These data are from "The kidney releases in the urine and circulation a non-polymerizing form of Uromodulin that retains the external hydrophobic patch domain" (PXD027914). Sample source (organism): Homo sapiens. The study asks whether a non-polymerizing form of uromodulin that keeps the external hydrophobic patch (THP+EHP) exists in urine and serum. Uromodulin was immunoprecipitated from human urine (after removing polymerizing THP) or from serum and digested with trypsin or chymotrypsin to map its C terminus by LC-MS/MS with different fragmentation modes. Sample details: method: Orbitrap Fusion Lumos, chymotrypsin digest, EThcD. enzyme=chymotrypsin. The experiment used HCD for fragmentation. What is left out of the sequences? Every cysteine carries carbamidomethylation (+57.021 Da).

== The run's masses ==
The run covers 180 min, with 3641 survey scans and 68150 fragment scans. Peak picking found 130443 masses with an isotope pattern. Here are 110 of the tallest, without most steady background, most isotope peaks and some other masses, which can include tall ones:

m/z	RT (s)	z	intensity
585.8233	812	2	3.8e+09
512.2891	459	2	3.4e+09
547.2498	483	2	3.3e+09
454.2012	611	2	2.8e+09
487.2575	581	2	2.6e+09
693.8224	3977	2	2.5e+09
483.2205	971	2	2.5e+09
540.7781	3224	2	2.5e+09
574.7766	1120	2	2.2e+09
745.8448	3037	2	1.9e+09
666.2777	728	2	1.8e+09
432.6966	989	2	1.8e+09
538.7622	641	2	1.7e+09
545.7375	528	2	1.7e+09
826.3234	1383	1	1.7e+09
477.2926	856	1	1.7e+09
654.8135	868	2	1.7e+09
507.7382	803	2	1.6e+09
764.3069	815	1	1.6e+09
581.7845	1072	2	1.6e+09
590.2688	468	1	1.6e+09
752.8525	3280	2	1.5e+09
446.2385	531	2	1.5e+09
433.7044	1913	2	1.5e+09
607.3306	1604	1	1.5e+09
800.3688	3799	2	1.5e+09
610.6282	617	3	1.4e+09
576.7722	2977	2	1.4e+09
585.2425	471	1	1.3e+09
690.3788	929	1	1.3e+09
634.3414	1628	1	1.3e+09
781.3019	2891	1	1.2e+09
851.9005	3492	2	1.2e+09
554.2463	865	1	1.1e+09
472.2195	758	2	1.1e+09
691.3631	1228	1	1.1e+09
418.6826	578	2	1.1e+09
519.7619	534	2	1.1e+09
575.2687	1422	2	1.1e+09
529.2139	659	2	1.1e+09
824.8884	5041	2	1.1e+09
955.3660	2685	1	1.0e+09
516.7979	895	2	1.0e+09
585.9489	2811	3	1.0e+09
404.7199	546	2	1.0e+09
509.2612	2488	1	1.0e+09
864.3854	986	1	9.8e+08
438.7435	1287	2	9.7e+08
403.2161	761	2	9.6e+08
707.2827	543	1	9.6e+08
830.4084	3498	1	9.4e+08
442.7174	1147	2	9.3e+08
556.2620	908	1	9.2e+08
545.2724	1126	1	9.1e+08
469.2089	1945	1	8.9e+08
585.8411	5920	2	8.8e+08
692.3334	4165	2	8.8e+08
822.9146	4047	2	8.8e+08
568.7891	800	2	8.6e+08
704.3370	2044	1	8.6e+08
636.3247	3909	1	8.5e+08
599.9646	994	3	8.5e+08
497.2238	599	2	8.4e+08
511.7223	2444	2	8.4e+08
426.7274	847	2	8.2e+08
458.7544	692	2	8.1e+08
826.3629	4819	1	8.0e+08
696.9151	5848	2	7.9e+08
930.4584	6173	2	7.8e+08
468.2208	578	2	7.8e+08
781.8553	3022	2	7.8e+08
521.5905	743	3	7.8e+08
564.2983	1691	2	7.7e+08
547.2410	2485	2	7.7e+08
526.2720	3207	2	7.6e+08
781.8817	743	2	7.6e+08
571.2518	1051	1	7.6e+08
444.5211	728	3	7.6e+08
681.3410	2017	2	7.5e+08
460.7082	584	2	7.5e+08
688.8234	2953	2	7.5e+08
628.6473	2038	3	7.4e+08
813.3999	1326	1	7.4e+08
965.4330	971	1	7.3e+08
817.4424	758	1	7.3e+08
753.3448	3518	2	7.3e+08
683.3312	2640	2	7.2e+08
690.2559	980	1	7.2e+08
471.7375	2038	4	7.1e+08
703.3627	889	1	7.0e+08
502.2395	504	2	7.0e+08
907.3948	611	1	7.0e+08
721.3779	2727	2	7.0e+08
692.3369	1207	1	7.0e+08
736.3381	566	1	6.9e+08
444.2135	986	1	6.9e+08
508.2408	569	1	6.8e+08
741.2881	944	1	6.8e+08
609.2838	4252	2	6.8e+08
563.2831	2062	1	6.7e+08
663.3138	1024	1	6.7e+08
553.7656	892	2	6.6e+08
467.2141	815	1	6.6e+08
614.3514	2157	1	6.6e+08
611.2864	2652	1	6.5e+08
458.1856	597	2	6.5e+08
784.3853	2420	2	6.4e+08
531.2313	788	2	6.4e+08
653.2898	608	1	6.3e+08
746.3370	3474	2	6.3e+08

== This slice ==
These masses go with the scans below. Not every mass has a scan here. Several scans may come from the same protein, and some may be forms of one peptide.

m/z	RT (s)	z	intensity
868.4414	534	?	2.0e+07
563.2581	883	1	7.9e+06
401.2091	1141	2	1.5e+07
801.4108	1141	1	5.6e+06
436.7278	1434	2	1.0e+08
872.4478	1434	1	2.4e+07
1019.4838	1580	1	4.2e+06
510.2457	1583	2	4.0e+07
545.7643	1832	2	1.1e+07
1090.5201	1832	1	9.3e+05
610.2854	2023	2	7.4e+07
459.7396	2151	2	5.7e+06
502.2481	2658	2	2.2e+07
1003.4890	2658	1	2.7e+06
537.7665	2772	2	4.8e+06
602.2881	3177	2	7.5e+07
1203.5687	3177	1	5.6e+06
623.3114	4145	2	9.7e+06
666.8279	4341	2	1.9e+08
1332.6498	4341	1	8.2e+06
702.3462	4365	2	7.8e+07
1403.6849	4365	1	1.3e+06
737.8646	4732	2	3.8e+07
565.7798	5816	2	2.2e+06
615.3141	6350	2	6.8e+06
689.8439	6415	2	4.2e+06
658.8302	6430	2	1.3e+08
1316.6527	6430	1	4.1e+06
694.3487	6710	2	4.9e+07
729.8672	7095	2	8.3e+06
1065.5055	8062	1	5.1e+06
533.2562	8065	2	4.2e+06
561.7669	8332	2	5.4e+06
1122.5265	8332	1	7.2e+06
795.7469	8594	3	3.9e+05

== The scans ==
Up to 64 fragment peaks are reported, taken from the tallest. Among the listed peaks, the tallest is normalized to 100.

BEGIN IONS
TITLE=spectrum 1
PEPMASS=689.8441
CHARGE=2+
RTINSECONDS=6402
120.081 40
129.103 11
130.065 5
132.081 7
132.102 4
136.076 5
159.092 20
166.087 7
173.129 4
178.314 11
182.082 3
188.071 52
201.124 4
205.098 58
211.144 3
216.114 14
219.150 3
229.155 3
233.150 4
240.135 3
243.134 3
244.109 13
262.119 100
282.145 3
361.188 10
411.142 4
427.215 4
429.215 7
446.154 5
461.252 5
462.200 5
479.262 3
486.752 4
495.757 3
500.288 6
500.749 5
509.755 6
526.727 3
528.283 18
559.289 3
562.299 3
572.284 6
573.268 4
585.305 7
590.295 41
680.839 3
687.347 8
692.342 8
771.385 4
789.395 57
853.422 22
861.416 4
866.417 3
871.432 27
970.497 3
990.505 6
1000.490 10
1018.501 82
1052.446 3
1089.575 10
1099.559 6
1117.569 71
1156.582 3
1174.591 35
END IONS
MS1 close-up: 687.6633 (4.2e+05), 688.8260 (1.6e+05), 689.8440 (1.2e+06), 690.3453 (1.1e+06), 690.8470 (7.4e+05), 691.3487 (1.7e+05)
Ranking:
  KQGFEPPSFVGW (confidence 99%)
Protein: Gelsolin (GSN, P06396)
Labelled peaks: 120.08 = imm F, 159.09 = imm W, 205.10 = y1, 240.14 = b2-NH3, 244.11 = y2-H2O, 262.12 = y2, 282.15 = PPS internal, 361.19 = y3, 427.22 = b8-H2O^2, 429.22 = PPSF internal, 461.25 = b4, 462.20 = QGFE internal, 500.75 = b9-H2O^2, 509.76 = b9^2, 528.28 = PPSFV internal, 559.29 = b10^2, 562.30 = a5, 572.28 = b5-H2O, 573.27 = b5-NH3, 585.31 = PPSFVG internal, 590.30 = b5, 680.84 = precursor-H2O^2, 687.35 = b6, 692.34 = y6, 771.39 = y7-H2O, 789.40 = y7, 853.42 = b8-H2O, 871.43 = b8, 990.51 = a9, 1000.49 = b9-H2O, 1018.50 = b9, 1089.58 = a10, 1099.56 = b10-H2O, 1117.57 = b10, 1156.58 = b11-H2O, 1174.59 = b11

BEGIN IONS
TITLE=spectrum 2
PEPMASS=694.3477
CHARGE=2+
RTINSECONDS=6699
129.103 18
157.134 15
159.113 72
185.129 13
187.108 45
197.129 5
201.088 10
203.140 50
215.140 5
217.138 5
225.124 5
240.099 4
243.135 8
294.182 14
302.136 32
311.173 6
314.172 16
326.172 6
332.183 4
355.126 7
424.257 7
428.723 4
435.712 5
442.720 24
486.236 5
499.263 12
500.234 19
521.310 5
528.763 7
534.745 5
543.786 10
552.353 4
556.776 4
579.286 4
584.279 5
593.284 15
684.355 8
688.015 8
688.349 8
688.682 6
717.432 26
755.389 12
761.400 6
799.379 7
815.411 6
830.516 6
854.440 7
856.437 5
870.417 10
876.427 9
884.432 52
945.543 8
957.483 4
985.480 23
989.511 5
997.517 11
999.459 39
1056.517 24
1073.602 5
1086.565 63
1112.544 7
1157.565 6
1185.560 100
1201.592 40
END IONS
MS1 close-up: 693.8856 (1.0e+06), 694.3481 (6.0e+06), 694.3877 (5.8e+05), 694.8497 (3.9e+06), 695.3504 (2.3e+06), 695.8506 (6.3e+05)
Ranking:
  SVDPLDRAMAELA (confidence 99%)
Protein: Gelsolin (GSN, P06396)
Labelled peaks: 159.11 = a2, 185.13 = y2-H2O, 187.11 = b2, 201.09 = AE internal, 203.14 = y2, 215.14 = EL-CO internal, 225.12 = EL-H2O internal, 243.14 = EL internal, 302.14 = b3, 314.17 = y3-H2O, 326.17 = DPL internal, 332.18 = y3, 528.76 = b10^2, 543.79 = y10^2, 584.28 = b11-H2O^2, 593.28 = b11^2, 684.36 = PLDRAM internal, 761.40 = y7, 854.44 = b8, 876.43 = y8, 957.48 = a9, 985.48 = b9, 989.51 = y9, 1056.52 = b10, 1086.57 = y10, 1157.57 = a11, 1185.56 = b11, 1201.59 = y11

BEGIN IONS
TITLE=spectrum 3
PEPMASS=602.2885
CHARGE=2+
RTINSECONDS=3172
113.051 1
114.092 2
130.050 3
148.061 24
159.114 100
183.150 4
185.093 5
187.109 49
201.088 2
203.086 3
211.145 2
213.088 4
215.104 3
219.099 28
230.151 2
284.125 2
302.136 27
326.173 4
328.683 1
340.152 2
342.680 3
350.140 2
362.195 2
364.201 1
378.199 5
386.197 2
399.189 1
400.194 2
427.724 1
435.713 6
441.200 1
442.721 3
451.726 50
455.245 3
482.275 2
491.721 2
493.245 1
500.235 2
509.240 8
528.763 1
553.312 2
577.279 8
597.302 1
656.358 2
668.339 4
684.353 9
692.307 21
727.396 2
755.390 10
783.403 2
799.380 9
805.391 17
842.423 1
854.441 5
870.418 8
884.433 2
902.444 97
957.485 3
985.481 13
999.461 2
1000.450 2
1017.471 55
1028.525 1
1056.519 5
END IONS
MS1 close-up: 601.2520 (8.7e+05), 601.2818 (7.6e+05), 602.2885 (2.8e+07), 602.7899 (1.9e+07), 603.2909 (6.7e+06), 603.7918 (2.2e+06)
Against scan 2, the neutral mass is about 184.12 Da lighter. The peaks in common include scan 2's b2, b3, b8, b9, b10 and b10^2. Shifted by that mass: scan 2's y3 to 148.06 (y1 here), y7 to 577.28 (y5 here), y8 to 692.31 (y6 here), y9 to 805.39 (y7 here), y10 to 902.44 (y8 here).
Ranking:
  SVDPLDRAMAE (confidence 99%)
Protein: Gelsolin (GSN, P06396)
Labelled peaks: 130.05 = y1-H2O, 148.06 = y1, 159.11 = a2, 183.15 = PL-CO internal, 185.09 = DP-CO internal, 187.11 = b2, 201.09 = y2-H2O, 203.09 = AM internal, 211.15 = PL internal, 213.09 = DP internal, 215.10 = VD internal, 219.10 = y2, 284.13 = b3-H2O, 302.14 = b3, 326.17 = DPL internal, 350.14 = y3, 399.19 = b4, 427.72 = b8^2, 441.20 = DPLD internal, 442.72 = y8-H2O^2, 451.73 = y8^2, 482.28 = PLDR internal, 493.25 = b9^2, 500.24 = y9-H2O^2, 509.24 = y9^2, 528.76 = b10^2, 553.31 = PLDRA internal, 577.28 = y5, 684.35 = PLDRAM internal, 692.31 = y6, 783.40 = b7, 805.39 = y7, 854.44 = b8, 884.43 = y8-H2O, 902.44 = y8, 957.49 = a9, 985.48 = b9, 999.46 = y9-H2O, 1000.45 = y9-NH3, 1017.47 = y9, 1028.53 = a10, 1056.52 = b10

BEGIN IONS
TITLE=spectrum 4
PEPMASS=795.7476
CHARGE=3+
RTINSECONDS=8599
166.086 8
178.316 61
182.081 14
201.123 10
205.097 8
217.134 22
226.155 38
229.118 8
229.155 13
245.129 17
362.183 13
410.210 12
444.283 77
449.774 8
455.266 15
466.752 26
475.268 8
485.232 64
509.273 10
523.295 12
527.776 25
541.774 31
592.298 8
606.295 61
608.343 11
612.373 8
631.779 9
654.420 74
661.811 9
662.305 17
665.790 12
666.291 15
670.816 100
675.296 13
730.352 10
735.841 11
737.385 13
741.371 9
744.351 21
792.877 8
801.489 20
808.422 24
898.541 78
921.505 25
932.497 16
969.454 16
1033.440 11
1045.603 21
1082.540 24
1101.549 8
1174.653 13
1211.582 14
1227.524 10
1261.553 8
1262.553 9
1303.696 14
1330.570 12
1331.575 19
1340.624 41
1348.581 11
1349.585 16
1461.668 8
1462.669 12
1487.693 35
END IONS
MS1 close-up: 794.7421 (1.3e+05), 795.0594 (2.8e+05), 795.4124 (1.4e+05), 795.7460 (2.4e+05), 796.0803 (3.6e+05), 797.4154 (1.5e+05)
Ranking:
  (pyro)-QLHLEHNNLEEFPFPLPKSL (confidence 99%)
Protein: Osteomodulin (OMD, Q99983)
Labelled peaks: 201.12 = y2-H2O, 217.13 = FP-CO internal, 226.16 = PK internal, 245.13 = FP internal, 362.18 = b3, 444.28 = y4, 449.77 = y8^2, 455.27 = PFPL internal, 475.27 = b4, 485.23 = b8^2, 541.77 = b9^2, 606.30 = b10^2, 654.42 = y6, 661.81 = b11-H2O^2, 662.31 = b11-NH3^2, 670.82 = b11^2, 735.84 = b12-NH3^2, 741.37 = b6, 744.35 = b12^2, 792.88 = b13^2, 801.49 = y7, 898.54 = y8, 969.45 = b8, 1045.60 = y9, 1082.54 = b9, 1174.65 = y10, 1211.58 = b10, 1303.70 = y11, 1340.62 = b11, 1487.69 = b12

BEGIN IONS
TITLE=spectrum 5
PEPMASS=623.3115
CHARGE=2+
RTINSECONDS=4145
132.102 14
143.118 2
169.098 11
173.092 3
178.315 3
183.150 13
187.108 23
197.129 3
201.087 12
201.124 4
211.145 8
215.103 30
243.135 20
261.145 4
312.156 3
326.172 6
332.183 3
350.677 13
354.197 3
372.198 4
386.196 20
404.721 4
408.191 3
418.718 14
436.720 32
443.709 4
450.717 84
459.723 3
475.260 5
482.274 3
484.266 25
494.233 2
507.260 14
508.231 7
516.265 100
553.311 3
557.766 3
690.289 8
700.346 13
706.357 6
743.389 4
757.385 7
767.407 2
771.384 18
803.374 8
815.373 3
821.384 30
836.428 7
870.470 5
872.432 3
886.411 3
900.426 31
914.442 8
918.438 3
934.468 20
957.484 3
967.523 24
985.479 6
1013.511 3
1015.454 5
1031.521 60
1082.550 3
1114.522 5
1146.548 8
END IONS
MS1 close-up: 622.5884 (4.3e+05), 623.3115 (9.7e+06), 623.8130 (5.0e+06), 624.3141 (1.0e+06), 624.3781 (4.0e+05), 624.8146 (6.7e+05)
Ranking:
  VDPLDRAM(ox)AEL (confidence 99%)
Protein: Gelsolin (GSN, P06396)
Labelled peaks: 132.10 = y1, 173.09 = AE-CO internal, 183.15 = PL-CO internal, 187.11 = a2, 201.09 = AE internal, 211.15 = PL internal, 215.10 = b2, 243.14 = y2-H2O, 261.15 = y2, 312.16 = b3, 326.17 = DPL internal, 332.18 = y3, 482.27 = PLDR internal, 484.27 = y9-CH4SO^2, 507.26 = y9-H2O^2, 516.27 = y9^2, 553.31 = PLDRA internal, 557.77 = b10^2, 700.35 = PLDRAM(ox) internal, 706.36 = y6, 757.39 = y7-CH4SO, 767.41 = b7, 803.37 = y7-H2O, 821.38 = y7, 870.47 = y8-CH4SO, 914.44 = b8, 934.47 = y8, 957.48 = a9, 967.52 = y9-CH4SO, 985.48 = b9, 1013.51 = y9-H2O, 1031.52 = y9, 1082.55 = y10-CH4SO, 1114.52 = b10, 1146.55 = y10

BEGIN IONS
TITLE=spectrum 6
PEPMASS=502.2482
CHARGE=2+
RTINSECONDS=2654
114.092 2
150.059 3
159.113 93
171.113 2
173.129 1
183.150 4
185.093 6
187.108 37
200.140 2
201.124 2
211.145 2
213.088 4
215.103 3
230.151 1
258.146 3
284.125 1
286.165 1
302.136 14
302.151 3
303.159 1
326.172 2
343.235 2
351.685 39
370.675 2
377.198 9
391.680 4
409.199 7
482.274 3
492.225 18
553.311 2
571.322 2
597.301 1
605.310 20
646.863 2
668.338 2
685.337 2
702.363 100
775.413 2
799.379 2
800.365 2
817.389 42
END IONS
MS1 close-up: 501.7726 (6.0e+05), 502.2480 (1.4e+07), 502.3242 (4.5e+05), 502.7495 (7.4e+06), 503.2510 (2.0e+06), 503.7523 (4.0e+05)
Compared with scan 3, this peptide measures about 200.08 Da lighter. Shared peaks include scan 3's b2 and b3. Moved by the same mass: that scan's y3 to 150.06 (y1 here), y5 to 377.20 (y3 here), y6 to 492.23 (y4 here), y7 to 605.31 (y5 here), y8 to 702.36 (y6 here).
Ranking:
  SVDPLDRAM (confidence 99%)
Protein: Gelsolin (GSN, P06396)
Labelled peaks: 150.06 = y1, 159.11 = a2, 183.15 = PL-CO internal, 185.09 = DP-CO internal, 187.11 = b2, 211.15 = PL internal, 213.09 = DP internal, 215.10 = VD internal, 284.13 = b3-H2O, 302.14 = b3, 303.16 = y5^2, 326.17 = DPL internal, 351.69 = y6^2, 377.20 = y3, 409.20 = y7^2, 482.27 = PLDR internal, 492.23 = y4, 553.31 = PLDRA internal, 605.31 = y5, 685.34 = y6-NH3, 702.36 = y6, 799.38 = y7-H2O, 800.37 = y7-NH3, 817.39 = y7

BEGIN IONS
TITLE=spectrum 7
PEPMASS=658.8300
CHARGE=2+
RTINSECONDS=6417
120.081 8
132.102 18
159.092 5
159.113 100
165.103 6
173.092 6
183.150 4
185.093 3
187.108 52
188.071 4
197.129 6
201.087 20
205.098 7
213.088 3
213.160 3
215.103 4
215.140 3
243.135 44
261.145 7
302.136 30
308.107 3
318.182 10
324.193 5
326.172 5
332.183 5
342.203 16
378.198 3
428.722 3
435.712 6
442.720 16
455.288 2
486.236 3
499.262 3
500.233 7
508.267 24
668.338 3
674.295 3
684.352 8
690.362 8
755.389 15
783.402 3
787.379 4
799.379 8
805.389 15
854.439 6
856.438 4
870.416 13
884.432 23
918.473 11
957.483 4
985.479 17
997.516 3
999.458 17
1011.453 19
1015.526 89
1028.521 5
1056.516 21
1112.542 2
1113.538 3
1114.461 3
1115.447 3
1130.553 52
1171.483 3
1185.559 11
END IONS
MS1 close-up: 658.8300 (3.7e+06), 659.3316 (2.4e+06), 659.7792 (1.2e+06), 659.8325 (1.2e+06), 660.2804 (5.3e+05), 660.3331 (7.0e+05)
Relative to scan 2, the neutral mass is about 71.04 Da lighter. Recurring here: that scan's b2, b3, b8, b9, b10 and b11. Moved by the same mass: scan 2's y2 to 132.10 (y1 here), y3 to 261.15 (y2 here), y7 to 690.36 (y6 here), y8 to 805.39 (y7 here), y9 to 918.47 (y8 here).
Ranking:
  SVDPLDRAMAEL (confidence 99%)
Protein: Gelsolin (GSN, P06396)
Labelled peaks: 132.10 = y1, 159.11 = a2, 173.09 = AE-CO internal, 185.09 = DP-CO internal, 187.11 = b2, 201.09 = AE internal, 213.09 = DP internal, 215.10 = VD internal, 243.14 = y2-H2O, 261.15 = y2, 302.14 = b3, 326.17 = DPL internal, 332.18 = y3, 499.26 = y9-H2O^2, 508.27 = y9^2, 684.35 = PLDRAM internal, 690.36 = y6, 783.40 = b7, 787.38 = y7-H2O, 805.39 = y7, 854.44 = b8, 918.47 = y8, 957.48 = a9, 985.48 = b9, 997.52 = y9-H2O, 1015.53 = y9, 1028.52 = a10, 1056.52 = b10, 1112.54 = y10-H2O, 1113.54 = y10-H2O+i, 1130.55 = y10, 1185.56 = b11

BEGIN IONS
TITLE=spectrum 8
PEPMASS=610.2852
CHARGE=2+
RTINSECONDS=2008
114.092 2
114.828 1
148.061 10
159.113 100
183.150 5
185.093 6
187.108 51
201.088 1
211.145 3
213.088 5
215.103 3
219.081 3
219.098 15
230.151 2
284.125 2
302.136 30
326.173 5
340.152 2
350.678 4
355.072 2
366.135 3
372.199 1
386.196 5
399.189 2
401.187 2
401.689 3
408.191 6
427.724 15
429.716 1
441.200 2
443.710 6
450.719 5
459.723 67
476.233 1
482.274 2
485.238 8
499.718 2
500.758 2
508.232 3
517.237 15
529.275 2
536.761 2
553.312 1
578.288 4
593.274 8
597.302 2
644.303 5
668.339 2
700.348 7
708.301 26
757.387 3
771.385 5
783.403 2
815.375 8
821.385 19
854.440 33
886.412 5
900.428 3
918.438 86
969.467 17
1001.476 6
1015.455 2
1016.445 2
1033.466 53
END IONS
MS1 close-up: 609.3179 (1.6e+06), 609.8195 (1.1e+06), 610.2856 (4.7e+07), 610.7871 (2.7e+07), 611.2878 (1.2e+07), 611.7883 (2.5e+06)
Relative to scan 3, this peptide measures about 15.99 Da heavier. Shared peaks include scan 3's b2, b3, b4, b7, b8, b8^2, y1 and y2. Moved by the same mass, divided by the ion's charge: that scan's b9 to 1001.48, b10^2 to 536.76, y3 to 366.14, y5 to 593.27, y6 to 708.30.
Ranking:
  SVDPLDRAM(ox)AE (confidence 99%)
Protein: Gelsolin (GSN, P06396)
Labelled peaks: 148.06 = y1, 159.11 = a2, 183.15 = PL-CO internal, 185.09 = DP-CO internal, 187.11 = b2, 201.09 = y2-H2O, 211.15 = PL internal, 213.09 = DP internal, 215.10 = VD internal, 219.08 = AM(ox) internal, 219.10 = y2, 284.13 = b3-H2O, 302.14 = b3, 326.17 = DPL internal, 366.14 = y3, 399.19 = b4, 427.72 = b8^2, 441.20 = DPLD internal, 450.72 = y8-H2O^2, 459.72 = y8^2, 482.27 = PLDR internal, 485.24 = y9-CH4SO^2, 508.23 = y9-H2O^2, 517.24 = y9^2, 529.28 = y5-CH4SO, 536.76 = b10^2, 553.31 = PLDRA internal, 578.29 = precursor-CH4SO^2, 593.27 = y5, 644.30 = y6-CH4SO, 700.35 = PLDRAM(ox) internal, 708.30 = y6, 757.39 = y7-CH4SO, 783.40 = b7, 821.39 = y7, 854.44 = b8, 900.43 = y8-H2O, 918.44 = y8, 969.47 = y9-CH4SO, 1001.48 = b9, 1015.46 = y9-H2O, 1016.45 = y9-NH3, 1033.47 = y9

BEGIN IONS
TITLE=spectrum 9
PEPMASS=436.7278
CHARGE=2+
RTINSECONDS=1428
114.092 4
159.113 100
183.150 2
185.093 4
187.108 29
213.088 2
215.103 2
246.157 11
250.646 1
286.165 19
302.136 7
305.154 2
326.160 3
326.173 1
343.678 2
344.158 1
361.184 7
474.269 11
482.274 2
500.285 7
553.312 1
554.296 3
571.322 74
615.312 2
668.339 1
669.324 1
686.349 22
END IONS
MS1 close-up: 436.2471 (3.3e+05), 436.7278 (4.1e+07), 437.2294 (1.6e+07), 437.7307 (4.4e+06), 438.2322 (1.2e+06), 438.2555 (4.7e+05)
Relative to scan 6, the neutral mass is about 131.04 Da lighter. Shared peaks include scan 6's b2 and b3. Moved by the same mass, divided by the ion's charge: scan 6's y3 to 246.16 (y2 here), y4 to 361.18 (y3 here), y5 to 474.27 (y4 here), y6 to 571.32 (y5 here), y6^2 to 286.17 (y5^2 here).
Ranking:
  SVDPLDRA (confidence 99%)
Protein: Gelsolin (GSN, P06396)
Labelled peaks: 159.11 = a2, 185.09 = DP-CO internal, 187.11 = b2, 213.09 = DP internal, 215.10 = VD internal, 246.16 = y2, 286.17 = y5^2, 302.14 = b3, 326.17 = DPL internal, 343.68 = y6^2, 344.16 = y3-NH3, 361.18 = y3, 474.27 = y4, 482.27 = PLDR internal, 553.31 = y5-H2O, 554.30 = y5-NH3, 571.32 = y5, 668.34 = y6-H2O, 669.32 = y6-NH3, 686.35 = y6

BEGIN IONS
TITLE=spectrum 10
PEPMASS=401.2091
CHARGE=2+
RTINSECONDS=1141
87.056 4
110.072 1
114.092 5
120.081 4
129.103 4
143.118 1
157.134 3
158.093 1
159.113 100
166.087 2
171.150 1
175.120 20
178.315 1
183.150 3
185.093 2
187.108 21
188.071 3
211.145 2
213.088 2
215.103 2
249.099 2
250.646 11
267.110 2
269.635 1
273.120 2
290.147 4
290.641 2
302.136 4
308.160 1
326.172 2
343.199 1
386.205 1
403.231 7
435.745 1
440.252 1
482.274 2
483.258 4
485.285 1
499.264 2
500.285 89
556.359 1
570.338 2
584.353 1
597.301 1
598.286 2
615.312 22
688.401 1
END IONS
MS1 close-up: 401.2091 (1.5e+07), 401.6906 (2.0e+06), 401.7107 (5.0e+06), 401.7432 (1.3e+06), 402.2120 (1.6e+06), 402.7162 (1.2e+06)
Relative to scan 9, this peptide measures about 71.04 Da lighter. The peaks in common include that scan's b2 and b3. Shifted by that mass, divided by the ion's charge: that scan's y2 to 175.12 (y1 here), y3 to 290.15 (y2 here), y4 to 403.23 (y3 here), y5 to 500.29 (y4 here), y5^2 to 250.65 (y4^2 here).
Ranking:
  SVDPLDR (confidence 99%)
Protein: Gelsolin (GSN, P06396)
Labelled peaks: 158.09 = y1-NH3, 159.11 = a2, 175.12 = y1, 183.15 = PL-CO internal, 185.09 = DP-CO internal, 187.11 = b2, 211.15 = PL internal, 213.09 = DP internal, 215.10 = VD internal, 250.65 = y4^2, 273.12 = y2-NH3, 290.15 = y2, 302.14 = b3, 308.16 = y5^2, 326.17 = DPL internal, 386.21 = y3-NH3, 403.23 = y3, 482.27 = y4-H2O, 483.26 = y4-NH3, 500.29 = y4, 597.30 = y5-H2O, 598.29 = y5-NH3, 615.31 = y5

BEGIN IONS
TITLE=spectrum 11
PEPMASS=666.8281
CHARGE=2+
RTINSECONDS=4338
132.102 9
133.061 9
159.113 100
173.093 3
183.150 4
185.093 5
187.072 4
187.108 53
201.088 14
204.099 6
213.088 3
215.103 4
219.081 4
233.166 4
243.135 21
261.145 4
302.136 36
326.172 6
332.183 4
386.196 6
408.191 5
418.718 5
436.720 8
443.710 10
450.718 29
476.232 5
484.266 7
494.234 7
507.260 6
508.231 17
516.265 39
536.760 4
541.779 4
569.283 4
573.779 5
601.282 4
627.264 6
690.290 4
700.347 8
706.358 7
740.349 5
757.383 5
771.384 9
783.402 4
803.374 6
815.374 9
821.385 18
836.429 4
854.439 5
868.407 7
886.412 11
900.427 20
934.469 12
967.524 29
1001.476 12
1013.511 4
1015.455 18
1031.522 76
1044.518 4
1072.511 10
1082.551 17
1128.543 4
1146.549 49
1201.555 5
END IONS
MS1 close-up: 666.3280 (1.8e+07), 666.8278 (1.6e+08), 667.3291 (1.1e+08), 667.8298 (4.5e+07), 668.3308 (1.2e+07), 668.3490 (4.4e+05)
Relative to scan 7, the neutral mass is about 16.00 Da heavier. Shared peaks include scan 7's b2, b3, b7, b8, y1, y2 and y3. Moved by the same mass: that scan's b9 to 1001.48, b10 to 1072.51, b11 to 1201.56, y6 to 706.36, y7 to 821.39.
Ranking:
  SVDPLDRAM(ox)AEL (confidence 99%)
Protein: Gelsolin (GSN, P06396)
Labelled peaks: 132.10 = y1, 159.11 = a2, 173.09 = AE-CO internal, 185.09 = DP-CO internal, 187.11 = b2, 201.09 = AE internal, 213.09 = DP internal, 215.10 = VD internal, 219.08 = AM(ox) internal, 243.14 = y2-H2O, 261.15 = y2, 302.14 = b3, 326.17 = DPL internal, 332.18 = y3, 418.72 = b8-H2O^2, 484.27 = y9-CH4SO^2, 507.26 = y9-H2O^2, 516.27 = y9^2, 536.76 = b10^2, 541.78 = y10-CH4SO^2, 573.78 = y10^2, 601.28 = b11^2, 700.35 = PLDRAM(ox) internal, 706.36 = y6, 757.38 = y7-CH4SO, 783.40 = b7, 803.37 = y7-H2O, 821.39 = y7, 836.43 = b8-H2O, 854.44 = b8, 934.47 = y8, 967.52 = y9-CH4SO, 1001.48 = b9, 1013.51 = y9-H2O, 1031.52 = y9, 1044.52 = a10, 1072.51 = b10, 1082.55 = y10-CH4SO, 1128.54 = y10-H2O, 1146.55 = y10, 1201.56 = b11

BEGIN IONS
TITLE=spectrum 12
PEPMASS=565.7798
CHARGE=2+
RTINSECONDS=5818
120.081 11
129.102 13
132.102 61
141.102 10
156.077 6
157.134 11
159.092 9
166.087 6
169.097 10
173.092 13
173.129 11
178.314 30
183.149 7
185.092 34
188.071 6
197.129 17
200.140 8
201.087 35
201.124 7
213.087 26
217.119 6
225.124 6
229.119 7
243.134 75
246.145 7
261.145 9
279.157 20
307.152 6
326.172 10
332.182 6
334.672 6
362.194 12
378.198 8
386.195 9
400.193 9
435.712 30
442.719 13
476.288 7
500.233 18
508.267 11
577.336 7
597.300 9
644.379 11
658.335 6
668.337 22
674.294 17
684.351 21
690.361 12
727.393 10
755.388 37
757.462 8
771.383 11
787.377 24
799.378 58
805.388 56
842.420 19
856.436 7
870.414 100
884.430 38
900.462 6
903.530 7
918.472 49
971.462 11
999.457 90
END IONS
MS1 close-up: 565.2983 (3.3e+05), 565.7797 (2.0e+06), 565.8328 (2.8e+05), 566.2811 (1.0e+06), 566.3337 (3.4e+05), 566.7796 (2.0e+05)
Relative to scan 7, this peptide measures about 186.10 Da lighter. Shared peaks include scan 7's y1, y2, y3, y6, y7, y8 and y9^2. Shifted by that mass: that scan's b7 to 597.30 (b5 here), b8 to 668.34 (b6 here), b9 to 799.38 (b7 here), b10 to 870.41 (b8 here), b11 to 999.46 (b9 here).
Ranking:
  DPLDRAMAEL (confidence 99%)
Protein: Gelsolin (GSN, P06396)
Labelled peaks: 132.10 = y1, 173.09 = AE-CO internal, 185.09 = a2, 201.09 = AE internal, 201.12 = LD-CO internal, 213.09 = b2, 229.12 = LD internal, 243.13 = y2-H2O, 261.15 = y2, 326.17 = b3, 332.18 = y3, 334.67 = b6^2, 400.19 = b7^2, 435.71 = b8^2, 500.23 = b9^2, 508.27 = y9^2, 597.30 = b5, 668.34 = b6, 684.35 = PLDRAM internal, 690.36 = y6, 771.38 = a7, 787.38 = y7-H2O, 799.38 = b7, 805.39 = y7, 842.42 = a8, 870.41 = b8, 900.46 = y8-H2O, 918.47 = y8, 971.46 = a9, 999.46 = b9

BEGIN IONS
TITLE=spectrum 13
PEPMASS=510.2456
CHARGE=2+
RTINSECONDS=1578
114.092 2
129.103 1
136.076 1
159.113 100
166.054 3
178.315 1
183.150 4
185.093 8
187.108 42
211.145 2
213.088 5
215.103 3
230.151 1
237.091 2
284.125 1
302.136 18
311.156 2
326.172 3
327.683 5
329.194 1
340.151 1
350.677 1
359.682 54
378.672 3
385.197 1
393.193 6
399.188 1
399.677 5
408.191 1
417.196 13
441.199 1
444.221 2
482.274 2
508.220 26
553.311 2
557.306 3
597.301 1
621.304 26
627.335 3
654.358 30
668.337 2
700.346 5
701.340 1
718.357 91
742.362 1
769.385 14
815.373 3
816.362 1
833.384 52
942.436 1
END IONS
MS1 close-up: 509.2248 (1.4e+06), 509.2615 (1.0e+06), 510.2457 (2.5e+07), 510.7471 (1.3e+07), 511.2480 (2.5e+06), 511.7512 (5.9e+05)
Against scan 6, this peptide measures about 15.99 Da heavier. Shared peaks include scan 6's b2 and b3. Moved by the same mass, divided by the ion's charge: scan 6's y1 to 166.05, y3 to 393.19, y4 to 508.22, y5 to 621.30, y5^2 to 311.16.
Ranking:
  SVDPLDRAM(ox) (confidence 99%)
Protein: Gelsolin (GSN, P06396)
Labelled peaks: 159.11 = a2, 166.05 = y1, 183.15 = PL-CO internal, 185.09 = DP-CO internal, 187.11 = b2, 211.15 = PL internal, 213.09 = DP internal, 215.10 = VD internal, 237.09 = y2, 284.13 = b3-H2O, 302.14 = b3, 311.16 = y5^2, 326.17 = DPL internal, 327.68 = y6-CH4SO^2, 329.19 = y3-CH4SO, 350.68 = y6-H2O^2, 359.68 = y6^2, 385.20 = y7-CH4SO^2, 393.19 = y3, 399.19 = b4, 408.19 = y7-H2O^2, 417.20 = y7^2, 441.20 = DPLD internal, 444.22 = y4-CH4SO, 482.27 = PLDR internal, 508.22 = y4, 553.31 = PLDRA internal, 557.31 = y5-CH4SO, 621.30 = y5, 654.36 = y6-CH4SO, 700.35 = y6-H2O, 718.36 = y6, 769.39 = y7-CH4SO, 815.37 = y7-H2O, 816.36 = y7-NH3, 833.38 = y7

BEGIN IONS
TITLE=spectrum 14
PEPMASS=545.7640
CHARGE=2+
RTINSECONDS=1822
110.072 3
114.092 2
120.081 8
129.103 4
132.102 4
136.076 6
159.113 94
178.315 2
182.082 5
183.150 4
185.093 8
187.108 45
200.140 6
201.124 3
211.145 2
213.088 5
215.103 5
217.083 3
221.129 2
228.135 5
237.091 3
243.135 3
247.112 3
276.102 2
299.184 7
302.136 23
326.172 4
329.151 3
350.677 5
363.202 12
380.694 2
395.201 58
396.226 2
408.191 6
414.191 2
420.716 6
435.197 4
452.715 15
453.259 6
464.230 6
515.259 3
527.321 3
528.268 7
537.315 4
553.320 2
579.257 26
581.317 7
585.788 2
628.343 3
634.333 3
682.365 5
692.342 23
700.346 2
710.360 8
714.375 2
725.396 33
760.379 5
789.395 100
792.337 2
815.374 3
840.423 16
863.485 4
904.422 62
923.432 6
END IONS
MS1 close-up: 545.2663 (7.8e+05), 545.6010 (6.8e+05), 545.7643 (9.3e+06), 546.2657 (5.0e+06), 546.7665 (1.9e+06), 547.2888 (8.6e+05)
Against scan 13, this peptide measures about 71.04 Da heavier. The peaks in common include scan 13's b2 and b3. Shifted by that mass: scan 13's y1 to 237.09 (y2 here), y3 to 464.23 (y4 here), y4 to 579.26 (y5 here), y5 to 692.34 (y6 here), y6 to 789.40 (y7 here).
Ranking:
  SVDPLDRAM(ox)A (confidence 99%)
Protein: Gelsolin (GSN, P06396)
Labelled peaks: 159.11 = a2, 183.15 = PL-CO internal, 185.09 = DP-CO internal, 187.11 = b2, 211.15 = PL internal, 213.09 = DP internal, 215.10 = VD internal, 237.09 = y2, 302.14 = b3, 326.17 = DPL internal, 363.20 = y7-CH4SO^2, 395.20 = y7^2, 420.72 = y8-CH4SO^2, 452.72 = y8^2, 464.23 = y4, 515.26 = y5-CH4SO, 579.26 = y5, 628.34 = y6-CH4SO, 692.34 = y6, 700.35 = PLDRAM(ox) internal, 725.40 = y7-CH4SO, 789.40 = y7, 840.42 = y8-CH4SO, 904.42 = y8

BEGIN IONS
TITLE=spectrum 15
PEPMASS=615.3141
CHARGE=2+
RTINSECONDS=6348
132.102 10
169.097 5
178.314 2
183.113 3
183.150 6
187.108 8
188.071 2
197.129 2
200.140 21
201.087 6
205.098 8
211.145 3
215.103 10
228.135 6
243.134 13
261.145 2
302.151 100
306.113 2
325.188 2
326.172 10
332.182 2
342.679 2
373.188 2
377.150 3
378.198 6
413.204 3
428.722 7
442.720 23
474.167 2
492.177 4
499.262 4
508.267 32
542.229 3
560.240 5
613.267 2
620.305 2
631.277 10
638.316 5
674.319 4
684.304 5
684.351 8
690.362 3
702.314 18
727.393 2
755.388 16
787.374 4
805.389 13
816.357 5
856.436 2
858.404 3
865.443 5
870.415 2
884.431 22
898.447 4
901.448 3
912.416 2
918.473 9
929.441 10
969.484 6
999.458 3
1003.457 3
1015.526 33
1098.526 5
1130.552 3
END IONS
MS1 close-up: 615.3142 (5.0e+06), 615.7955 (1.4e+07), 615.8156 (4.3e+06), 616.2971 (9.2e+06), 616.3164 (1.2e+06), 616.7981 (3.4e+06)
Relative to scan 5, the neutral mass is about 15.99 Da lighter. The peaks in common include scan 5's b2, y1, y2 and y3. Moved by the same mass: that scan's b8 to 898.45, b9 to 969.48, b10 to 1098.53, y6 to 690.36, y7 to 805.39.
Ranking:
  VDPLDRAMAEL (confidence 99%)
Protein: Gelsolin (GSN, P06396)
Labelled peaks: 132.10 = y1, 187.11 = a2, 215.10 = b2, 243.13 = y2-H2O, 261.15 = y2, 326.17 = DPL internal, 332.18 = y3, 499.26 = y9-H2O^2, 508.27 = y9^2, 684.35 = PLDRAM internal, 690.36 = y6, 787.37 = y7-H2O, 805.39 = y7, 898.45 = b8, 901.45 = y8-NH3, 918.47 = y8, 969.48 = b9, 1015.53 = y9, 1098.53 = b10, 1130.55 = y10

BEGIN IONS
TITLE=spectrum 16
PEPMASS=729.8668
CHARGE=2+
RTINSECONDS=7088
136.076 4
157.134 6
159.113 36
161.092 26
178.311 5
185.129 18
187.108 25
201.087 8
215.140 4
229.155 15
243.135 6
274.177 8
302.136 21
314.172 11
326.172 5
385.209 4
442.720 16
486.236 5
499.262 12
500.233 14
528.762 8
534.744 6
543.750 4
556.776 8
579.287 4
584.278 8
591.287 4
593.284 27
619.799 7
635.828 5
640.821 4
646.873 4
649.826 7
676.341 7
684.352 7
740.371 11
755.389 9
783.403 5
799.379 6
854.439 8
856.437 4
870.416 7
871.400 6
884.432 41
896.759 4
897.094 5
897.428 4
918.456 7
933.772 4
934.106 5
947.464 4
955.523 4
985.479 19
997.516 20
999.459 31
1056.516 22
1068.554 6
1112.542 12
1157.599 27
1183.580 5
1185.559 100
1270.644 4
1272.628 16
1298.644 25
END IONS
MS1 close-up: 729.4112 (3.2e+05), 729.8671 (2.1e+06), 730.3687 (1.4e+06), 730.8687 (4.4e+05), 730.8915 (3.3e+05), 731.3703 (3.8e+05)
Compared with scan 2, the neutral mass is about 71.04 Da heavier. Recurring here: that scan's b2, b3, b8, b9, b10, b10^2, b11 and b11^2. Shifted by that mass: scan 2's y2 to 274.18 (y3 here), y8 to 947.46 (y9 here), y10 to 1157.60 (y11 here), y11 to 1272.63 (y12 here).
Ranking:
  SVDPLDRAMAELAA (confidence 99%)
Protein: Gelsolin (GSN, P06396)
Labelled peaks: 157.13 = LA-CO internal, 159.11 = a2, 161.09 = y2, 185.13 = LA internal, 187.11 = b2, 201.09 = AE internal, 215.14 = EL-CO internal, 243.14 = EL internal, 274.18 = y3, 302.14 = b3, 314.17 = AEL internal, 326.17 = DPL internal, 385.21 = y4-H2O, 528.76 = b10^2, 584.28 = b11-H2O^2, 593.28 = b11^2, 640.82 = b12-H2O^2, 649.83 = b12^2, 676.34 = y7, 684.35 = PLDRAM internal, 783.40 = b7, 854.44 = b8, 947.46 = y9, 985.48 = b9, 1056.52 = b10, 1157.60 = y11, 1185.56 = b11, 1270.64 = a12, 1272.63 = y12, 1298.64 = b12

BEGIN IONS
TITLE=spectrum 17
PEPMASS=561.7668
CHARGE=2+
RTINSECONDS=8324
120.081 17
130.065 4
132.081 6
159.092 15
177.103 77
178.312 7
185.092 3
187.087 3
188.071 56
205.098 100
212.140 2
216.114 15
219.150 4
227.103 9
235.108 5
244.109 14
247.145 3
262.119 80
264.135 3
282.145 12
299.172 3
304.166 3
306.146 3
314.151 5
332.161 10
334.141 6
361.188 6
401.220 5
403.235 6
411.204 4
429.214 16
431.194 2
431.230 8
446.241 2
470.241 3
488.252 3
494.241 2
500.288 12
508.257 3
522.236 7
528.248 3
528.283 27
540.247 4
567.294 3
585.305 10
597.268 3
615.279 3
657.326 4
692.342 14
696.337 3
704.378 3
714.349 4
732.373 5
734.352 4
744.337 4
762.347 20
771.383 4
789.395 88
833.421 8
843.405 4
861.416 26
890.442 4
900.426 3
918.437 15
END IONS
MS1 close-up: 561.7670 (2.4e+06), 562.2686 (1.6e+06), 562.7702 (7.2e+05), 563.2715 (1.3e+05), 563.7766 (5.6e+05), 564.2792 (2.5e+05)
Relative to scan 1, the neutral mass is about 256.15 Da lighter. The peaks in common include that scan's y2, y3, y6 and y7. Shifted by that mass: that scan's b4 to 205.10 (b2 here), b5 to 334.14 (b3 here), b6 to 431.19 (b4 here), b8 to 615.28 (b6 here), b9 to 762.35 (b7 here).
Ranking:
  GFEPPSFVGW (confidence 99%)
Protein: Gelsolin (GSN, P06396)
Labelled peaks: 120.08 = imm F, 159.09 = imm W, 177.10 = a2, 185.09 = PS internal, 187.09 = b2-H2O, 205.10 = b2, 219.15 = FV-CO internal, 227.10 = EP internal, 235.11 = SF internal, 244.11 = y2-H2O, 247.15 = FV internal, 262.12 = y2, 264.14 = PPS-H2O internal, 282.15 = PPS internal, 304.17 = FVG internal, 306.15 = a3, 314.15 = PSF-H2O internal, 332.16 = PSF internal, 334.14 = b3, 361.19 = y3, 429.21 = PPSF internal, 431.19 = b4, 431.23 = PSFV internal, 488.25 = PSFVG internal, 508.26 = y4, 528.25 = b5, 528.28 = PPSFV internal, 585.31 = PPSFVG internal, 597.27 = b6-H2O, 615.28 = b6, 692.34 = y6, 734.35 = a7, 744.34 = b7-H2O, 762.35 = b7, 771.38 = y7-H2O, 789.40 = y7, 833.42 = a8, 843.41 = b8-H2O, 861.42 = b8, 890.44 = a9, 900.43 = b9-H2O, 918.44 = b9

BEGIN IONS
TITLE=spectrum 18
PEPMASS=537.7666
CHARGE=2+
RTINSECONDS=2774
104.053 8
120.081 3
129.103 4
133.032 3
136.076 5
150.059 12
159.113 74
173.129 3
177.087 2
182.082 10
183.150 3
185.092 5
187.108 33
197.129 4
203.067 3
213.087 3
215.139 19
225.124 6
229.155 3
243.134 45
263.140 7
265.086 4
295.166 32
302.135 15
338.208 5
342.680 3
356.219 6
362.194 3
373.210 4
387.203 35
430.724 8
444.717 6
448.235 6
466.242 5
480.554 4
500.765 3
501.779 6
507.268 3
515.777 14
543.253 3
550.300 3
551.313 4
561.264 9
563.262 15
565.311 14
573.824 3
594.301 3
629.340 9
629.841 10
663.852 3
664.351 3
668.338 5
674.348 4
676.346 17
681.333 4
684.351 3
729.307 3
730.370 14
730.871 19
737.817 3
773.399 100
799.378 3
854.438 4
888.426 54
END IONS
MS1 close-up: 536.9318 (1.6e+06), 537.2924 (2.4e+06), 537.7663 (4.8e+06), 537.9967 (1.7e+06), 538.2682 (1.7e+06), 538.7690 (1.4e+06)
Against scan 14, the neutral mass is about 15.99 Da lighter. Shared peaks include that scan's b2 and b3. Moved by the same mass, divided by the ion's charge: scan 14's y4 to 448.24, y5 to 563.26, y6 to 676.35, y7 to 773.40, y7^2 to 387.20.
Ranking:
  SVDPLDRAMA (confidence 99%)
Protein: Gelsolin (GSN, P06396)
Labelled peaks: 104.05 = imm M, 159.11 = a2, 185.09 = DP-CO internal, 187.11 = b2, 213.09 = DP internal, 302.14 = b3, 387.20 = y7^2, 444.72 = y8^2, 448.24 = y4, 563.26 = y5, 676.35 = y6, 684.35 = PLDRAM internal, 773.40 = y7, 854.44 = b8, 888.43 = y8

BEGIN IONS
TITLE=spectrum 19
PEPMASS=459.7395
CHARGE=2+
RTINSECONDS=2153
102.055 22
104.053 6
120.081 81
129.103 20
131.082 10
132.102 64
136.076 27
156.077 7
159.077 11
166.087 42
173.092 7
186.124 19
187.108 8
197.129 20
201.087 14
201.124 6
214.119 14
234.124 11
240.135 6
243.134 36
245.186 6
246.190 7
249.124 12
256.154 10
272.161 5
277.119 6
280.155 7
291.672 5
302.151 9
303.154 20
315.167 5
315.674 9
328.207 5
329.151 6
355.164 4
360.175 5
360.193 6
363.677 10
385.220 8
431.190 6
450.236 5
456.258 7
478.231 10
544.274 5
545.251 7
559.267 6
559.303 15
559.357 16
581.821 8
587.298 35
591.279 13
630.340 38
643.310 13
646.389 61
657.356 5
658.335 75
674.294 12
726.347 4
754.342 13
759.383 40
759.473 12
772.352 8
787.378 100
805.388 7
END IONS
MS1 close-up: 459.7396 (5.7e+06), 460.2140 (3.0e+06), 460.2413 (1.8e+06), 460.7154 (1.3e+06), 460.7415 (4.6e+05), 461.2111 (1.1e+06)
Against scan 12, the neutral mass is about 212.08 Da lighter. The peaks in common include that scan's y1 and y7. Shifted by that mass: that scan's b5 to 385.22 (b3 here), b6 to 456.26 (b4 here), b7 to 587.30 (b5 here), b8 to 658.34 (b6 here), b9 to 787.38 (b7 here).
Ranking:
  LDRAMAEL (confidence 99%)
Protein: Gelsolin (GSN, P06396)
Labelled peaks: 102.06 = imm E, 104.05 = imm M, 132.10 = y1, 201.12 = a2, 243.13 = y2-H2O, 385.22 = b3, 456.26 = b4, 559.30 = a5, 587.30 = b5, 630.34 = a6, 658.34 = b6, 759.38 = a7, 787.38 = b7, 805.39 = y7

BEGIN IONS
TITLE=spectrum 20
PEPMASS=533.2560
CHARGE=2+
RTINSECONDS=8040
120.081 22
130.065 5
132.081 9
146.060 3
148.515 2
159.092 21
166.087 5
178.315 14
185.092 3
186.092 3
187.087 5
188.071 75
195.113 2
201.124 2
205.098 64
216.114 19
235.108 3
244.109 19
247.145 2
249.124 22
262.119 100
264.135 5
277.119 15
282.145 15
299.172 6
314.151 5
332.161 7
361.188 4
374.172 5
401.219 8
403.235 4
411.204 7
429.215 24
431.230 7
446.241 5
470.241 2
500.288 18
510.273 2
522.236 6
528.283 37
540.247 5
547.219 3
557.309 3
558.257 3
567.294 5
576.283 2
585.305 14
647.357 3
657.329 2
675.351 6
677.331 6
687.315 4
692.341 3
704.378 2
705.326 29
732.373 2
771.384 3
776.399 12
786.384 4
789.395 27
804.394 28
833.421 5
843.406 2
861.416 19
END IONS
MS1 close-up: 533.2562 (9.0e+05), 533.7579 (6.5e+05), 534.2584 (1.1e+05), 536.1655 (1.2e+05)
Compared with scan 17, this peptide measures about 57.02 Da lighter. The peaks in common include scan 17's y2, y3, y6 and y7. Moved by the same mass: scan 17's b3 to 277.12 (b2 here), b4 to 374.17 (b3 here), b6 to 558.26 (b5 here), b7 to 705.33 (b6 here), b8 to 804.39 (b7 here).
Ranking:
  FEPPSFVGW (confidence 99%)
Protein: Gelsolin (GSN, P06396)
Labelled peaks: 120.08 = imm F, 159.09 = imm W, 185.09 = PS internal, 187.09 = y1-H2O, 195.11 = PP internal, 205.10 = y1, 235.11 = SF internal, 244.11 = y2-H2O, 247.15 = FV internal, 249.12 = a2, 262.12 = y2, 264.14 = PPS-H2O internal, 277.12 = b2, 282.15 = PPS internal, 314.15 = PSF-H2O internal, 332.16 = PSF internal, 361.19 = y3, 374.17 = b3, 429.22 = PPSF internal, 431.23 = PSFV internal, 528.28 = PPSFV internal, 540.25 = b5-H2O, 558.26 = b5, 585.31 = PPSFVG internal, 677.33 = a6, 687.32 = b6-H2O, 692.34 = y6, 705.33 = b6, 771.38 = y7-H2O, 776.40 = a7, 786.38 = b7-H2O, 789.40 = y7, 804.39 = b7, 833.42 = a8, 843.41 = b8-H2O, 861.42 = b8

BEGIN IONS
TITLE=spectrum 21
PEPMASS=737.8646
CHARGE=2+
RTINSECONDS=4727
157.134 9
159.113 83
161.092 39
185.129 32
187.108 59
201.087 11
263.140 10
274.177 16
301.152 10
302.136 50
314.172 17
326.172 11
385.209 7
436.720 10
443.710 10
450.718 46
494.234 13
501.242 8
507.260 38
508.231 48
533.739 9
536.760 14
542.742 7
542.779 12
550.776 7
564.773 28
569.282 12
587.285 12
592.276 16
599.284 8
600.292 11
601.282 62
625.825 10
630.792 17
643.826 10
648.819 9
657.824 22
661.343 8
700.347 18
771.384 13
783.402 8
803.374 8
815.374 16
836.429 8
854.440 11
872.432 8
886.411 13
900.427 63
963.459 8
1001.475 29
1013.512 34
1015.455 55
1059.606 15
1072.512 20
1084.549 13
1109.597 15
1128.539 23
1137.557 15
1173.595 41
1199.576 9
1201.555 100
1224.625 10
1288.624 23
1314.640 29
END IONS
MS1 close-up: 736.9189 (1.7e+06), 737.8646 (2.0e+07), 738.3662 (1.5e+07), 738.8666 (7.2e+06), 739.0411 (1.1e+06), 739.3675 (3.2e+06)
Compared with scan 16, the neutral mass is about 16.00 Da heavier. Shared peaks include that scan's b2, b3, b7, b8, y2 and y3. Shifted by that mass, divided by the ion's charge: scan 16's b9 to 1001.48, b10 to 1072.51, b10^2 to 536.76, b11 to 1201.56, b11^2 to 601.28.
Ranking:
  SVDPLDRAM(ox)AELAA (confidence 99%)
Protein: Gelsolin (GSN, P06396)
Labelled peaks: 157.13 = LA-CO internal, 159.11 = a2, 161.09 = y2, 185.13 = LA internal, 187.11 = b2, 201.09 = AE internal, 274.18 = y3, 302.14 = b3, 314.17 = AEL internal, 326.17 = DPL internal, 385.21 = y4-H2O, 501.24 = b9^2, 536.76 = b10^2, 592.28 = b11-H2O^2, 601.28 = b11^2, 648.82 = b12-H2O^2, 657.82 = b12^2, 700.35 = PLDRAM(ox) internal, 783.40 = b7, 836.43 = b8-H2O, 854.44 = b8, 963.46 = y9, 1001.48 = b9, 1072.51 = b10, 1109.60 = y11-CH4SO, 1137.56 = b11-CH4SO, 1173.60 = y11, 1201.56 = b11, 1224.63 = y12-CH4SO, 1288.62 = y12, 1314.64 = b12

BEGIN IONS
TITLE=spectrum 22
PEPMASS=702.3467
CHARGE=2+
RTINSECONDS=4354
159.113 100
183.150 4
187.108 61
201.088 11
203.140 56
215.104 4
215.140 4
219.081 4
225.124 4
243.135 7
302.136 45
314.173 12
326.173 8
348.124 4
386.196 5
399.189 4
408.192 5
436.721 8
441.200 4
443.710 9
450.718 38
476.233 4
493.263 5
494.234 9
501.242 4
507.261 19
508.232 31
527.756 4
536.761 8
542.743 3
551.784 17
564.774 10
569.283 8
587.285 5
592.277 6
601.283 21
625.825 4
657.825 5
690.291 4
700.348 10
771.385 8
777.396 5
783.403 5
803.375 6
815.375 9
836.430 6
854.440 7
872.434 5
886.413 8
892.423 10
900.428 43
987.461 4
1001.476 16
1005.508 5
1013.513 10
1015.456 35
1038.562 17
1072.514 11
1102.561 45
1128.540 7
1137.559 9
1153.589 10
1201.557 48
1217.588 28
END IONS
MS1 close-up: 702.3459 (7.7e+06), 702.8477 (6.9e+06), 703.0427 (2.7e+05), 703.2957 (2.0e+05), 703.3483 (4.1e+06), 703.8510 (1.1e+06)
Compared with scan 2, the neutral mass is about 16.00 Da heavier. Shared peaks include scan 2's b2, b3, b8 and y2. Shifted by that mass, divided by the ion's charge: scan 2's b9 to 1001.48, b10 to 1072.51, b10^2 to 536.76, b11 to 1201.56, b11^2 to 601.28.
Ranking:
  SVDPLDRAM(ox)AELA (confidence 99%)
Protein: Gelsolin (GSN, P06396)
Labelled peaks: 159.11 = a2, 187.11 = b2, 201.09 = AE internal, 203.14 = y2, 215.10 = VD internal, 215.14 = EL-CO internal, 219.08 = AM(ox) internal, 225.12 = EL-H2O internal, 243.14 = EL internal, 302.14 = b3, 314.17 = y3-H2O, 326.17 = DPL internal, 348.12 = M(ox)AE internal, 399.19 = b4, 441.20 = DPLD internal, 501.24 = b9^2, 527.76 = b10-H2O^2, 536.76 = b10^2, 551.78 = y10^2, 592.28 = b11-H2O^2, 601.28 = b11^2, 657.83 = b12^2, 700.35 = PLDRAM(ox) internal, 777.40 = y7, 783.40 = b7, 836.43 = b8-H2O, 854.44 = b8, 892.42 = y8, 1001.48 = b9, 1005.51 = y9, 1038.56 = y10-CH4SO, 1072.51 = b10, 1102.56 = y10, 1137.56 = b11-CH4SO, 1153.59 = y11-CH4SO, 1201.56 = b11, 1217.59 = y11

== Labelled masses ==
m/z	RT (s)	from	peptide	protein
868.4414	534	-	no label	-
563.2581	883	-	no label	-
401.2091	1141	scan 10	SVDPLDR	GSN
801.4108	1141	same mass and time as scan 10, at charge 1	SVDPLDR	GSN
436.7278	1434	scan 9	SVDPLDRA	GSN
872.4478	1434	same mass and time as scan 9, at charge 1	SVDPLDRA	GSN
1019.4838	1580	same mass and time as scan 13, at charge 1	SVDPLDRAM(ox)	GSN
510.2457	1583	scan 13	SVDPLDRAM(ox)	GSN
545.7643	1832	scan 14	SVDPLDRAM(ox)A	GSN
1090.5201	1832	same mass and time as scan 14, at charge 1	SVDPLDRAM(ox)A	GSN
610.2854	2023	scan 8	SVDPLDRAM(ox)AE	GSN
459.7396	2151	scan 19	LDRAMAEL	GSN
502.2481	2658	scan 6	SVDPLDRAM	GSN
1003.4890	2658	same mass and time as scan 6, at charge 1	SVDPLDRAM	GSN
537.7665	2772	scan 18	SVDPLDRAMA	GSN
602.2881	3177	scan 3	SVDPLDRAMAE	GSN
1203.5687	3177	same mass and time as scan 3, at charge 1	SVDPLDRAMAE	GSN
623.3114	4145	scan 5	VDPLDRAM(ox)AEL	GSN
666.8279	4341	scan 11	SVDPLDRAM(ox)AEL	GSN
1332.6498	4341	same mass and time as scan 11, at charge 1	SVDPLDRAM(ox)AEL	GSN
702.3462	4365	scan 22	SVDPLDRAM(ox)AELA	GSN
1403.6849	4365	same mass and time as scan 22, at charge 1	SVDPLDRAM(ox)AELA	GSN
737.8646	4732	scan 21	SVDPLDRAM(ox)AELAA	GSN
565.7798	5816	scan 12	DPLDRAMAEL	GSN
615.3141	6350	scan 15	VDPLDRAMAEL	GSN
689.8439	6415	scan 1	KQGFEPPSFVGW	GSN
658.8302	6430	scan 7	SVDPLDRAMAEL	GSN
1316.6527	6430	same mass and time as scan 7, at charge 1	SVDPLDRAMAEL	GSN
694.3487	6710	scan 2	SVDPLDRAMAELA	GSN
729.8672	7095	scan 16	SVDPLDRAMAELAA	GSN
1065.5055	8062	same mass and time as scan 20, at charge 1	FEPPSFVGW	GSN
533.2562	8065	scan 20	FEPPSFVGW	GSN
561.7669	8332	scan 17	GFEPPSFVGW	GSN
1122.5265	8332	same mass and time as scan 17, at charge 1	GFEPPSFVGW	GSN
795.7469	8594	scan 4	(pyro)-QLHLEHNNLEEFPFPLPKSL	OMD

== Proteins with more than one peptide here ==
- Scans 1, 2, 3, 5, 6, 7, 8, 9, 10, 11, 12, 13, 14, 15, 16, 17, 18, 19, 20, 21 and 22: 14 peptides of Gelsolin (GSN, P06396). These scans cover residues 748-759 and 769-782 of its 782 residues.